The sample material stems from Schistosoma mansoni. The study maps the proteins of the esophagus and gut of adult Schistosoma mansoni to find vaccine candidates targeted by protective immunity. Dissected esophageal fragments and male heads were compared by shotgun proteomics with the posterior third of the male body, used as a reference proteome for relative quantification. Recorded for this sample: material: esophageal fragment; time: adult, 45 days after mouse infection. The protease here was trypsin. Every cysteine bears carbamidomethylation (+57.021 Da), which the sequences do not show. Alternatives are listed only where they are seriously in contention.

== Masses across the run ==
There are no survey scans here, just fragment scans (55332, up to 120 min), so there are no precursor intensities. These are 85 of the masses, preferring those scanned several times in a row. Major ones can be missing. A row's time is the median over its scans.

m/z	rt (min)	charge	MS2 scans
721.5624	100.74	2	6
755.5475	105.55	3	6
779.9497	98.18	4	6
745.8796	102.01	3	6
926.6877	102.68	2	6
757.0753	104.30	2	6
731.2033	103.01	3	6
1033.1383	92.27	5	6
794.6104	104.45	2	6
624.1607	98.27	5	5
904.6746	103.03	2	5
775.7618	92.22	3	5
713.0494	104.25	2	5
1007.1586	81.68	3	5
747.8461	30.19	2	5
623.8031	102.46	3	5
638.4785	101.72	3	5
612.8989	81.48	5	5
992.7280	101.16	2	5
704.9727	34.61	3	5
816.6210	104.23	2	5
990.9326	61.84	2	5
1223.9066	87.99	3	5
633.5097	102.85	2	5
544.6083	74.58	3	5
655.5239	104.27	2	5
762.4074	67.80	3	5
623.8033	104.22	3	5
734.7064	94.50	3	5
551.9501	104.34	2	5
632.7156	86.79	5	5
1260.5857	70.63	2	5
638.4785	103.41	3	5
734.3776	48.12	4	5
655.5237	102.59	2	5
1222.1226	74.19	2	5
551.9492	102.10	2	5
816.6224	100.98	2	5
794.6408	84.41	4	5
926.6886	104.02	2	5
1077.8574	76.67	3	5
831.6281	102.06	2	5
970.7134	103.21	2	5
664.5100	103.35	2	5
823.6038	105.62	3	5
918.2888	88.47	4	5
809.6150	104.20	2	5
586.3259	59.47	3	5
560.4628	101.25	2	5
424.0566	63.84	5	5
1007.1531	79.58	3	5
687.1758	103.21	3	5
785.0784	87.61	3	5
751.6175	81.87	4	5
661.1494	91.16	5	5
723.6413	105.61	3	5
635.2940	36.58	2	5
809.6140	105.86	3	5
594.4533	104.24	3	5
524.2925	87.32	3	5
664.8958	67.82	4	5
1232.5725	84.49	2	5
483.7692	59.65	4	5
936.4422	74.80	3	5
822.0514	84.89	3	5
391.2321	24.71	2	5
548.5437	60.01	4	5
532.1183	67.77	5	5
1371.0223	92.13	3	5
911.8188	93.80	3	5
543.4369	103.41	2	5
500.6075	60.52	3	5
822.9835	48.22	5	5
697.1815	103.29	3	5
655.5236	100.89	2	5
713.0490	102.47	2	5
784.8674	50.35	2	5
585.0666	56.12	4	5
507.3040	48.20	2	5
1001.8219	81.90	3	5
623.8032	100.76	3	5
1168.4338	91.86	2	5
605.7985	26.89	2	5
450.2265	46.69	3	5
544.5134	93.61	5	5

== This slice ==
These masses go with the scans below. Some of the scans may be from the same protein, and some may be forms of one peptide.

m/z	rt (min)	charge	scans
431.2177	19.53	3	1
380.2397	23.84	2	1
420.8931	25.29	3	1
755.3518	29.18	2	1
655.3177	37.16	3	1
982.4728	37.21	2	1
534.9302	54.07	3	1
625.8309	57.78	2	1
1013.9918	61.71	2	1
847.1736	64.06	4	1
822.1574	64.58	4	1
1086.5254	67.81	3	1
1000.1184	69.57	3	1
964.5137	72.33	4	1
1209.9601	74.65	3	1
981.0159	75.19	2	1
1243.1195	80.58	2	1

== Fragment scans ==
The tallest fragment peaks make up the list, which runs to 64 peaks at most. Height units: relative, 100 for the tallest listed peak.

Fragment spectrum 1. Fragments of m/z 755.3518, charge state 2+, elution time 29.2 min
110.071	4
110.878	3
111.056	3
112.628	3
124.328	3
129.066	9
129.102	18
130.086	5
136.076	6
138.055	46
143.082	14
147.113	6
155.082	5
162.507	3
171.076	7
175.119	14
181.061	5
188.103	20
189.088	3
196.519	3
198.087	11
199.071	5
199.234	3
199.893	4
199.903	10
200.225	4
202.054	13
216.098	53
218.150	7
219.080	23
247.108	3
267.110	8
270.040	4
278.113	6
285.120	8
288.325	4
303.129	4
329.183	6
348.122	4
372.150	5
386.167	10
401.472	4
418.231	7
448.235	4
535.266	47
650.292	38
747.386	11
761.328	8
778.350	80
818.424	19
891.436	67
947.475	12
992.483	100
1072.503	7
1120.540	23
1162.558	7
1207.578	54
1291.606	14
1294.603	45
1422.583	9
Proposed peptide: NTSSQTIQDSCLR
P(correct): 99%
From: Protein CASC3 (A0A5K4F2I5)
Explained peaks:
- 171.076: internal TS-H2O
- 175.119: y1
- 188.103: a2
- 189.088: internal TS
- 198.087: b2-H2O
- 199.071: b2-NH3
- 216.098: b2
- 285.120: b3-H2O
- 303.129: b3
- 372.150: b4-H2O
- 448.235: y3
- 535.266: y4
- 650.292: y5
- 761.328: y6-NH3
- 778.350: y6
- 891.436: y7
- 992.483: y8
- 1120.540: y9
- 1207.578: y10
- 1294.603: y11

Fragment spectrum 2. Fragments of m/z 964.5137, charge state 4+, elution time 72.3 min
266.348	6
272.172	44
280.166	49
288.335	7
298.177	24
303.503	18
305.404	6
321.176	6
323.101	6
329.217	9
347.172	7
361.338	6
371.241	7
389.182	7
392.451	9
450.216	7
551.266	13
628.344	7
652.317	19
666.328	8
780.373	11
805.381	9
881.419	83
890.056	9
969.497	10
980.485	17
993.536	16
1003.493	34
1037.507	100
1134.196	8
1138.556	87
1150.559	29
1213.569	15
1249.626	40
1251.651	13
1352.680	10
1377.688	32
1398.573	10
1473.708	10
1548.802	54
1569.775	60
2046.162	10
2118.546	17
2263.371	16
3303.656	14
Proposed peptide: VKTPYQYLKPDVVSWGVQFAPVTLTGVTQTTESSK
P(correct): 90%
From: Protein CASC3 (A0A5K4F2I5)
Explained peaks:
- 280.166: internal PVT-H2O
- 298.177: internal PVT
- 321.176: y3
- 329.217: b3
- 347.172: internal QFA
- 389.182: internal PYQ
- 450.216: y4
- 551.266: y5
- 652.317: y6
- 780.373: y7
- 881.419: y8
- 980.485: y9
- 993.536: b8
- 1037.507: y10
- 1138.556: y11
- 1251.651: y12
- 1352.680: y13
- 1548.802: y15

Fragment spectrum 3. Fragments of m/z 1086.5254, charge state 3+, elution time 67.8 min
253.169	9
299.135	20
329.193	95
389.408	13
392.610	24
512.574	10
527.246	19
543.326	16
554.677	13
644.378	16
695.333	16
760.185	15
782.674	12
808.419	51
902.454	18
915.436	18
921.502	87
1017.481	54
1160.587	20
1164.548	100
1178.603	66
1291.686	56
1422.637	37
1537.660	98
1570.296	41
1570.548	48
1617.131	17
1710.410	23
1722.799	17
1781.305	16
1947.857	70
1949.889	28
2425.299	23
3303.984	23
Proposed peptide: IVEHTDLLTSSLPSNLDEEFDEETTIGPR
P(correct): 90%
From: Protein CASC3 (A0A5K4F2I5)
Explained peaks:
- 299.135: internal PSN
- 329.193: y3
- 527.246: internal PSNLD
- 543.326: y5
- 644.378: y6
- 695.333: b6
- 808.419: b7
- 902.454: y8
- 921.502: b8
- 1017.481: y9
- 1164.548: y10
- 1178.603: b11-H2O
- 1291.686: b12-H2O
- 1422.637: y12
- 1537.660: y13

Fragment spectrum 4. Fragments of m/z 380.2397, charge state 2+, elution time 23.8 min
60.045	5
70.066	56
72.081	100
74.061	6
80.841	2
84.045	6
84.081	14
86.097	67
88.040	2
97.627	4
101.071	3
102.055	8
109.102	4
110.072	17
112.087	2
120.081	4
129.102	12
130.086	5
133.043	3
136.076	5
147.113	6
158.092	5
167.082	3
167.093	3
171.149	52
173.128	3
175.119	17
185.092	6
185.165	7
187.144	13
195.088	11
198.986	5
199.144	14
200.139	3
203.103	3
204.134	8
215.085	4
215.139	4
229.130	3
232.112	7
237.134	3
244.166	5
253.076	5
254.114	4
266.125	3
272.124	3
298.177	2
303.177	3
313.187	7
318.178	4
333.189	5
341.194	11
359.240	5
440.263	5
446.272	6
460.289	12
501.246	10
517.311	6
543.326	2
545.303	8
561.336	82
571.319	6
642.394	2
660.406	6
Proposed peptide: VVTTIAR
P(correct): 99%
From: Protein CASC3 (A0A5K4F2I5)
Explained peaks:
- 72.081: V immonium
- 74.061: T immonium
- 86.097: L/I immonium
- 112.087: R-NH3 immonium
- 158.092: y1-NH3
- 171.149: a2
- 175.119: y1
- 185.092: internal TT-H2O
- 187.144: internal TI-CO
- 199.144: b2
- 203.103: internal TT
- 215.139: internal TI
- 229.130: y2-NH3
- 359.240: y3
- 460.289: y4
- 543.326: y5-H2O
- 561.336: y5
- 642.394: y6-H2O
- 660.406: y6

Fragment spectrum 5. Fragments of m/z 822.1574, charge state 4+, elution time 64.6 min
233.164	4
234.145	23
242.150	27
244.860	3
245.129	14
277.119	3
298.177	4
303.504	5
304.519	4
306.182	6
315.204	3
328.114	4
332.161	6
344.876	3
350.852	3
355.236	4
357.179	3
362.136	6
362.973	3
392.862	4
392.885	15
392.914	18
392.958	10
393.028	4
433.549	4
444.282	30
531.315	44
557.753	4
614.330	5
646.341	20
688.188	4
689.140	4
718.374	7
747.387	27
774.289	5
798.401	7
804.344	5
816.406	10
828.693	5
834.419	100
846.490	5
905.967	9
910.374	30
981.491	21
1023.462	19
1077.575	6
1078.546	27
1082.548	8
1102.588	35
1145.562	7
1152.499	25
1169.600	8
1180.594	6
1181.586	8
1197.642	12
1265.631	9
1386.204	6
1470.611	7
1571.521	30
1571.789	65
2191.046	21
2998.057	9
Proposed peptide: AGLIDKETGQMLFTHSVYESPFSTDSPISK
P(correct): 90%
From: Protein CASC3 (A0A5K4F2I5)
Explained peaks:
- 234.145: y2
- 242.150: b3
- 245.129: internal PF
- 298.177: internal SPI
- 332.161: internal SPF
- 355.236: b4
- 444.282: y4
- 531.315: y5
- 646.341: y6
- 747.387: y7
- 816.406: y8-H2O
- 834.419: y8
- 905.967: b17-H2O++
- 981.491: y9
- 1078.546: y10
- 2191.046: b20-NH3

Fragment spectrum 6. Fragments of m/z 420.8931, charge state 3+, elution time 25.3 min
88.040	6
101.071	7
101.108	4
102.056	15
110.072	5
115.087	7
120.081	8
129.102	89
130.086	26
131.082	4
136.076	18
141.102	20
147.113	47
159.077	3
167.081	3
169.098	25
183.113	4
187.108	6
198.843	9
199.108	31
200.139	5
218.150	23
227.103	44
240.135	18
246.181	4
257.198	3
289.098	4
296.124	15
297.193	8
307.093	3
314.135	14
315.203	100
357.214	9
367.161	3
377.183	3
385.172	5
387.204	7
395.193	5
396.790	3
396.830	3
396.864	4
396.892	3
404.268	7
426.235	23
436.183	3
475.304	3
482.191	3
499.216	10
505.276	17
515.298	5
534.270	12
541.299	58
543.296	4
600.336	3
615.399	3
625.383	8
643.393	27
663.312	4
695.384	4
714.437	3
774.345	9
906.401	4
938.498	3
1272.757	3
Proposed peptide: IKIDQECQVK
P(correct): 90%
From: Protein CASC3 (A0A5K4F2I5)
Explained peaks:
- 88.040: D immonium
- 101.071: Q immonium
- 101.108: K immonium
- 102.056: E immonium
- 129.102: y1-H2O
- 130.086: y1-NH3
- 147.113: y1
- 246.181: y2
- 357.214: y3-NH3
- 534.270: y4
- 663.312: y5
- 774.345: y6-NH3
- 906.401: y7

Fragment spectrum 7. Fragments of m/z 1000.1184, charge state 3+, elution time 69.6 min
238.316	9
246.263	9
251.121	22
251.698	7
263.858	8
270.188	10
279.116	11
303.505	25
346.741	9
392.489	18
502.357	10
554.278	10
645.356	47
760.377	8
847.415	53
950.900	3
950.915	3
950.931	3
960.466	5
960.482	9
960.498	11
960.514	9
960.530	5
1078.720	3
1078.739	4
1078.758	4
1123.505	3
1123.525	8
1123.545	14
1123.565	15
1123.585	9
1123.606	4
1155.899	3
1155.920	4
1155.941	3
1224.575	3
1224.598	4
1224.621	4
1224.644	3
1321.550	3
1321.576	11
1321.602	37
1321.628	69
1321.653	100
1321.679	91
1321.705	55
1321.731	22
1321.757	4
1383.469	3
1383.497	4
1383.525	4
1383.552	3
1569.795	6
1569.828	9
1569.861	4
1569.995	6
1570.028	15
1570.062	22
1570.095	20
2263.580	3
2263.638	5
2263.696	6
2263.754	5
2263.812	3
Proposed peptide: FMGQMTTDNNCTYLPTYLSDEEVIR
P(correct): 90%
From: Protein CASC3 (A0A5K4F2I5)
Explained peaks:
- 251.121: a2
- 279.116: b2
- 645.356: y5
- 760.377: y6
- 847.415: y7
- 960.498: y8
- 1123.565: y9
- 1224.621: y10
- 1321.653: y11
- 1383.525: b12-H2O

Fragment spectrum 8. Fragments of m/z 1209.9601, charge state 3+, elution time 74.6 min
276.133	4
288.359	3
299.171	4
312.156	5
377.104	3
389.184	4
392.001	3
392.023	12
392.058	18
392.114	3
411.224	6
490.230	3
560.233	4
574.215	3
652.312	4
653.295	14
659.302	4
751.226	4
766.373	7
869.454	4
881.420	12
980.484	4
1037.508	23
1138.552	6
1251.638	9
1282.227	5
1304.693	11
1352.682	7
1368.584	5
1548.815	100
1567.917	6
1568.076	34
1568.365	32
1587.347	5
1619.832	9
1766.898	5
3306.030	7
Relative to scan 2, this peptide measures about 227.17 Da lighter. Shared peaks include scan 2's y6, y8, y9, y10, y11, y12, y13 and y15. Shifted by that mass: scan 2's b8 to 766.373 (b6 here).
Proposed peptide: TPYQYLKPDVVSWGVQFAPVTLTGVTQTTESSK
P(correct): 90%
From: Protein CASC3 (A0A5K4F2I5)
Explained peaks:
- 276.133: y5++
- 312.156: internal PDV
- 411.224: internal PDVV
- 490.230: b4
- 652.312: y6
- 653.295: b5
- 766.373: b6
- 881.420: y8
- 980.484: y9
- 1037.508: y10
- 1138.552: y11
- 1251.638: y12
- 1304.693: b11
- 1352.682: y13
- 1548.815: y15
- 1619.832: y16
- 1766.898: y17

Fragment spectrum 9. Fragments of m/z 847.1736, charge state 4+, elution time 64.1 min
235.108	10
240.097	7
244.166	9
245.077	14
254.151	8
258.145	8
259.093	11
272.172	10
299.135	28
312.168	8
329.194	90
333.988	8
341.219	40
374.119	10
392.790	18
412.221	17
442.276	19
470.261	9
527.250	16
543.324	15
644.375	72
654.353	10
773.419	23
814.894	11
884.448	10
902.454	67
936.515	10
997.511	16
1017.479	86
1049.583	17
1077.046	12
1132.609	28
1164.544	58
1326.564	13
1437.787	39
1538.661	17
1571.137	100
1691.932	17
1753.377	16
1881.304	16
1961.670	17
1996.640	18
Against scan 3, the neutral mass is about 128.11 Da heavier. Shared peaks include scan 3's y3, y5, y6, y8, y9 and y10. Shifted by that mass: scan 3's b7 to 936.515 (b8 here).
Proposed peptide: KIVEHTDLLTSSLPSNLDEEFDEETTIGPR
P(correct): 90%
From: Protein CASC3 (A0A5K4F2I5)
Explained peaks:
- 245.077: internal DE
- 259.093: internal EE
- 272.172: y2
- 299.135: internal PSN
- 312.168: y3-NH3
- 329.194: y3
- 374.119: internal DEE
- 412.221: b7++
- 442.276: y4
- 543.324: y5
- 644.375: y6
- 654.353: b12-NH3++
- 773.419: y7
- 884.448: y8-H2O
- 902.454: y8
- 936.515: b8
- 1017.479: y9
- 1049.583: b9
- 1164.544: y10
- 1437.787: b13

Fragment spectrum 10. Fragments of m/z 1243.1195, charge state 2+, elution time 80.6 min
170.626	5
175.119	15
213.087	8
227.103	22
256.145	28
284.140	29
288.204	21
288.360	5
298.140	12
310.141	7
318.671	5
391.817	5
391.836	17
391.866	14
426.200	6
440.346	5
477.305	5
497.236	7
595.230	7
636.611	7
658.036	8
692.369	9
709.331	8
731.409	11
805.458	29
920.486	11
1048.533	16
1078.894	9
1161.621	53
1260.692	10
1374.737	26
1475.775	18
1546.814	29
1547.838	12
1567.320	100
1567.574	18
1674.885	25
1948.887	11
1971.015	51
Proposed peptide: ETPWPEAQATNVLQDIQFEIR
P(correct): 99%
From: Protein CASC3 (A0A5K4F2I5)
Explained peaks:
- 175.119: y1
- 213.087: b2-H2O
- 227.103: internal PE
- 256.145: internal PW-CO
- 284.140: internal PW
- 288.204: y2
- 298.140: internal PEA
- 310.141: b3-H2O
- 426.200: internal PEAQ
- 497.236: internal PEAQA
- 692.369: y5
- 709.331: internal PWPEAQ
- 805.458: y6
- 920.486: y7
- 1048.533: y8
- 1161.621: y9
- 1260.692: y10
- 1374.737: y11
- 1475.775: y12
- 1546.814: y13
- 1674.885: y14

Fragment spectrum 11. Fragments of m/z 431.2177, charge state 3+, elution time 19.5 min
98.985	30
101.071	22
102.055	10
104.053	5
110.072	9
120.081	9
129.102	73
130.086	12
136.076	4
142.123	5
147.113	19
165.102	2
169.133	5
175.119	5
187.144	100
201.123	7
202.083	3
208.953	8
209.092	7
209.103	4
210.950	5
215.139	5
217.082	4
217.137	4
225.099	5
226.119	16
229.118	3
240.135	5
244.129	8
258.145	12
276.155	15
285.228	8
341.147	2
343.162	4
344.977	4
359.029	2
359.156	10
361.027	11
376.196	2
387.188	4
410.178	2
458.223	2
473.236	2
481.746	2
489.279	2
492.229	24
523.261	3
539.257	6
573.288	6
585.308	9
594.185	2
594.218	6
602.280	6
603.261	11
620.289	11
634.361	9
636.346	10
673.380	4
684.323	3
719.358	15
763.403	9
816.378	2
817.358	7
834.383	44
Proposed peptide: TIDKDVQSEEK
P(correct): 99%
From: Protein CASC3 (A0A5K4F2I5)
Explained peaks:
- 101.071: Q immonium
- 102.055: E immonium
- 129.102: y1-H2O
- 130.086: y1-NH3
- 147.113: y1
- 187.144: a2
- 201.123: internal ID-CO
- 215.139: b2
- 217.082: internal SE
- 229.118: internal ID
- 244.129: internal DK
- 258.145: y2-H2O
- 276.155: y2
- 343.162: internal DVQ
- 359.156: internal DKD
- 387.188: y3-H2O
- 458.223: internal DKDV
- 481.746: y8++
- 492.229: y4
- 539.257: y9++
- 573.288: b5
- 602.280: y5-H2O
- 603.261: y5-NH3
- 620.289: y5
- 719.358: y6
- 816.378: y7-H2O
- 817.358: y7-NH3
- 834.383: y7

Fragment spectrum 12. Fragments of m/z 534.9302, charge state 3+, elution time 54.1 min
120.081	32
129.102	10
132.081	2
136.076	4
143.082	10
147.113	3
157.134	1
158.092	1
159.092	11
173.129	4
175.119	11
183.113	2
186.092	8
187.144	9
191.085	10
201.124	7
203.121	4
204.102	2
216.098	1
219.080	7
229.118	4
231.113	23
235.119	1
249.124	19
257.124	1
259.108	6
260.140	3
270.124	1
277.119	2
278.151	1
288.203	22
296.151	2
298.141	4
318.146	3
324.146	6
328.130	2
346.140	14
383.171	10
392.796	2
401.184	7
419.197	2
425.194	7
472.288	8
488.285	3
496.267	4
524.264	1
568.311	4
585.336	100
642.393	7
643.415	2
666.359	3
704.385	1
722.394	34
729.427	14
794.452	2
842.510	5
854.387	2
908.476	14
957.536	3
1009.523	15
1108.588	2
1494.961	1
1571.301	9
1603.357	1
Proposed peptide: EFSMVTWHPAEIR
P(correct): 99%
From: Protein CASC3 (A0A5K4F2I5)
Explained peaks:
- 120.081: F immonium
- 158.092: y1-NH3
- 159.092: W immonium
- 173.129: internal VT-CO
- 175.119: y1
- 183.113: internal VT-H2O
- 191.085: internal SM-CO
- 201.124: internal VT
- 219.080: internal SM
- 235.119: internal HP
- 249.124: a2
- 259.108: b2-H2O
- 277.119: b2
- 288.203: y2
- 296.151: internal WH-CO
- 298.141: internal PAE
- 318.146: internal SMV
- 324.146: internal WH
- 346.140: b3-H2O
- 419.197: internal SMVT
- 425.194: internal TWH
- 488.285: y4
- 524.264: internal VTWH
- 568.311: y5-NH3
- 585.336: y5
- 704.385: y6-H2O
- 722.394: y6
- 908.476: y7
- 1009.523: y8
- 1108.588: y9

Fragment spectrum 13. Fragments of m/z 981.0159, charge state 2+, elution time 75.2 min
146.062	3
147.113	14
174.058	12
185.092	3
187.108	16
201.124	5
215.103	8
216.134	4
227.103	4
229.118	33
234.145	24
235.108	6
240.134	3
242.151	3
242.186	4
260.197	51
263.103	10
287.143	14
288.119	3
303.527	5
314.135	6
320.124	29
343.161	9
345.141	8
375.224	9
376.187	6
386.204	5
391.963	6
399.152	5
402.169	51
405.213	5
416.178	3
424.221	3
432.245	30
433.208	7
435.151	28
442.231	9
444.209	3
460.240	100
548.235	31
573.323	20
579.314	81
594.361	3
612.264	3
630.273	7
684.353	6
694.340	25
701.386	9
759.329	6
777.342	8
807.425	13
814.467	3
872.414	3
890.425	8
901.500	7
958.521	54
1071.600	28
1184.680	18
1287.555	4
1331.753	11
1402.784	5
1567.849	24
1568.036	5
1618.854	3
Proposed peptide: DVQTDAFLLGSIQLPESK
P(correct): 99%
From: Protein CASC3 (A0A5K4F2I5)
Explained peaks:
- 147.113: y1
- 187.108: a2
- 201.124: internal SI
- 215.103: b2
- 216.134: y2-H2O
- 227.103: internal PE
- 234.145: y2
- 242.151: internal IQ
- 288.119: internal TDA
- 314.135: internal PES
- 343.161: b3
- 345.141: internal QTD
- 386.204: internal GSIQ
- 416.178: internal QTDA
- 442.231: y4-H2O
- 444.209: b4
- 460.240: y4
- 573.323: y5
- 612.264: b6-H2O
- 630.273: b6
- 684.353: y6-NH3
- 701.386: y6
- 759.329: b7-H2O
- 777.342: b7
- 814.467: y7
- 872.414: b8-H2O
- 890.425: b8
- 901.500: y8
- 958.521: y9
- 1071.600: y10
- 1184.680: y11
- 1331.753: y12
- 1402.784: y13

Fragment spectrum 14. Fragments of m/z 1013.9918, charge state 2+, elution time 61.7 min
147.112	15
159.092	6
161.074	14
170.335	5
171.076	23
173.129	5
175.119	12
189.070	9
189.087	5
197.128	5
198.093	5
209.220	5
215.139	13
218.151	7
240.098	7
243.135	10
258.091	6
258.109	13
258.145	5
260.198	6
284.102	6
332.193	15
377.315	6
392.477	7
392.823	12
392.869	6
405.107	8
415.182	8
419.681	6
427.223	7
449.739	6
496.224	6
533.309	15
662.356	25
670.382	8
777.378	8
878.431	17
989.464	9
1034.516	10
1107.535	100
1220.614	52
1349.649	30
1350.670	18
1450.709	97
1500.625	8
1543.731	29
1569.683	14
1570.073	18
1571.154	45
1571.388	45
Proposed peptide: GMSTSLTEITQTDECLLK
P(correct): 99%
From: Protein CASC3 (A0A5K4F2I5)
Explained peaks:
- 147.112: y1
- 161.074: a2
- 171.076: internal ST-H2O
- 189.070: b2
- 189.087: internal ST
- 197.128: internal LT-H2O
- 215.139: internal LT
- 243.135: internal EI
- 258.091: b3-H2O
- 260.198: y2
- 405.107: internal DEC
- 533.309: y4
- 662.356: y5
- 777.378: y6
- 878.431: y7
- 989.464: y8-NH3
- 1107.535: y9
- 1220.614: y10
- 1349.649: y11
- 1450.709: y12

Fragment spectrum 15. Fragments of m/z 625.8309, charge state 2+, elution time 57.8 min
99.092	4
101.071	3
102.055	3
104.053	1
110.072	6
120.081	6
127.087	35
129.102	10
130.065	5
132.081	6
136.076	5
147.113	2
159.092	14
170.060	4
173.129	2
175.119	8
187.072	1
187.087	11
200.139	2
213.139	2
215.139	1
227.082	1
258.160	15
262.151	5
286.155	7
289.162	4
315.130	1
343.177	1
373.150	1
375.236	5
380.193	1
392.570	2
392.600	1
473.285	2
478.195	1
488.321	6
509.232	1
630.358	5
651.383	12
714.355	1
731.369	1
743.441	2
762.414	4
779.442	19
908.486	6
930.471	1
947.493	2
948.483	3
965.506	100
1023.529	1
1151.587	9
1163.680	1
Proposed peptide: VWGEQYLLSR
P(correct): 99%
From: Protein CASC3 (A0A5K4F2I5)
Explained peaks:
- 101.071: Q immonium
- 102.055: E immonium
- 136.076: Y immonium
- 159.092: W immonium
- 175.119: y1
- 187.072: internal GE
- 258.160: a2
- 262.151: y2
- 286.155: b2
- 315.130: internal GEQ
- 343.177: b3
- 373.150: internal WGE
- 375.236: y3
- 478.195: internal GEQY
- 488.321: y4
- 651.383: y5
- 762.414: y6-NH3
- 779.442: y6
- 908.486: y7
- 947.493: y8-H2O
- 948.483: y8-NH3
- 965.506: y8
- 1151.587: y9

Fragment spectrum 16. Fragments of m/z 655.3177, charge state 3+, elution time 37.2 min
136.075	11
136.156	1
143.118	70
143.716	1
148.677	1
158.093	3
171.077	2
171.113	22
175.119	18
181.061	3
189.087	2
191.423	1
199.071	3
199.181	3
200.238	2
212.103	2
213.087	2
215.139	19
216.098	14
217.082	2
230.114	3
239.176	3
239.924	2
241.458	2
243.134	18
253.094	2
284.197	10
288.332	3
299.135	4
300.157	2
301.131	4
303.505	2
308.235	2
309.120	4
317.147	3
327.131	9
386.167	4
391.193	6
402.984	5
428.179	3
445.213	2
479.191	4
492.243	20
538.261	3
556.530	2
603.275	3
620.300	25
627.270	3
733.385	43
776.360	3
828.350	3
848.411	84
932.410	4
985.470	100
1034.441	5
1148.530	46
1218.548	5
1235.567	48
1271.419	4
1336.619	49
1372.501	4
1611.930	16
Proposed peptide: GLIESQTSYHDIQTSER
P(correct): 99%
From: Protein CASC3 (A0A5K4F2I5)
Explained peaks:
- 136.075: Y immonium
- 143.118: a2
- 158.093: y1-NH3
- 171.077: internal TS-H2O
- 171.113: b2
- 175.119: y1
- 189.087: internal TS
- 199.071: internal ES-H2O
- 212.103: internal QT-H2O
- 215.139: internal IE-CO
- 216.098: internal SQ
- 217.082: internal ES
- 230.114: internal QT
- 243.134: internal IE
- 253.094: internal HD
- 284.197: b3
- 299.135: internal SQT-H2O
- 301.131: internal YH
- 317.147: internal SQT
- 391.193: y3
- 492.243: y4
- 603.275: y5-NH3
- 620.300: y5
- 733.385: y6
- 776.360: y13++
- 848.411: y7
- 985.470: y8
- 1148.530: y9
- 1218.548: y10-NH3
- 1235.567: y10
- 1336.619: y11

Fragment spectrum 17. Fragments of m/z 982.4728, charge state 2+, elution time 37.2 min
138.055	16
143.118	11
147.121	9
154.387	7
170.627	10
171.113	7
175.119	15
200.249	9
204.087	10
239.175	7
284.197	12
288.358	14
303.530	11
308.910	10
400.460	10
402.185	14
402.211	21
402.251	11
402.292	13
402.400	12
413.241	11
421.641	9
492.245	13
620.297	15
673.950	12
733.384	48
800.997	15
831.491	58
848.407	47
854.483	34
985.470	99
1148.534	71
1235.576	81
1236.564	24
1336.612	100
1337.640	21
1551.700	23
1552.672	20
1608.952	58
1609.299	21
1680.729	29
The same neutral mass as scan 16, in a different charge state and at about the same time. Recurring here: scan 16's y4, y5, y6, y7, y8, y9, y10 and y11.
Proposed peptide: GLIESQTSYHDIQTSER
P(correct): 99%
From: Protein CASC3 (A0A5K4F2I5)
Explained peaks:
- 143.118: a2
- 171.113: b2
- 175.119: y1
- 284.197: b3
- 413.241: b4
- 492.245: y4
- 620.297: y5
- 733.384: y6
- 848.407: y7
- 985.470: y8
- 1148.534: y9
- 1235.576: y10
- 1336.612: y11
- 1551.700: y13
- 1680.729: y14

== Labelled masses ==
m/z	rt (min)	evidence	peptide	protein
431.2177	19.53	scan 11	TIDKDVQSEEK	Protein CASC3 (A0A5K4F2I5)
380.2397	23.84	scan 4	VVTTIAR	Protein CASC3 (A0A5K4F2I5)
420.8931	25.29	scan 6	IKIDQECQVK	Protein CASC3 (A0A5K4F2I5)
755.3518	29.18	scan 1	NTSSQTIQDSCLR	Protein CASC3 (A0A5K4F2I5)
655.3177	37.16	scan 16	GLIESQTSYHDIQTSER	Protein CASC3 (A0A5K4F2I5)
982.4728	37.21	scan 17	GLIESQTSYHDIQTSER	Protein CASC3 (A0A5K4F2I5)
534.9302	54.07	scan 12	EFSMVTWHPAEIR	Protein CASC3 (A0A5K4F2I5)
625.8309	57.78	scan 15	VWGEQYLLSR	Protein CASC3 (A0A5K4F2I5)
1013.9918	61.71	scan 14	GMSTSLTEITQTDECLLK	Protein CASC3 (A0A5K4F2I5)
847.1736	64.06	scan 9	KIVEHTDLLTSSLPSNLDEEFDEETTIGPR	Protein CASC3 (A0A5K4F2I5)
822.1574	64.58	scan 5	AGLIDKETGQMLFTHSVYESPFSTDSPISK	Protein CASC3 (A0A5K4F2I5)
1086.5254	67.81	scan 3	IVEHTDLLTSSLPSNLDEEFDEETTIGPR	Protein CASC3 (A0A5K4F2I5)
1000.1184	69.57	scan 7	FMGQMTTDNNCTYLPTYLSDEEVIR	Protein CASC3 (A0A5K4F2I5)
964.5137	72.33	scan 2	VKTPYQYLKPDVVSWGVQFAPVTLTGVTQTTESSK	Protein CASC3 (A0A5K4F2I5)
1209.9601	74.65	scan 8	TPYQYLKPDVVSWGVQFAPVTLTGVTQTTESSK	Protein CASC3 (A0A5K4F2I5)
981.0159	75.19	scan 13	DVQTDAFLLGSIQLPESK	Protein CASC3 (A0A5K4F2I5)
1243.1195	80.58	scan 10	ETPWPEAQATNVLQDIQFEIR	Protein CASC3 (A0A5K4F2I5)

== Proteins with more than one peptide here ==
- Scans 1, 2, 3, 4, 5, 6, 7, 8, 9, 10, 11, 12, 13, 14, 15, 16 and 17: 16 peptides of Protein CASC3 (A0A5K4F2I5). These scans cover residues 2099-2108, 2129-2141, 2214-2231, 2247-2257, 2312-2329, 2363-2379, 2387-2407, 2450-2484, 2511-2517, 2532-2561, 2637-2646, 2832-2856, 2867-2879 and 3025-3054 of its 3112 residues.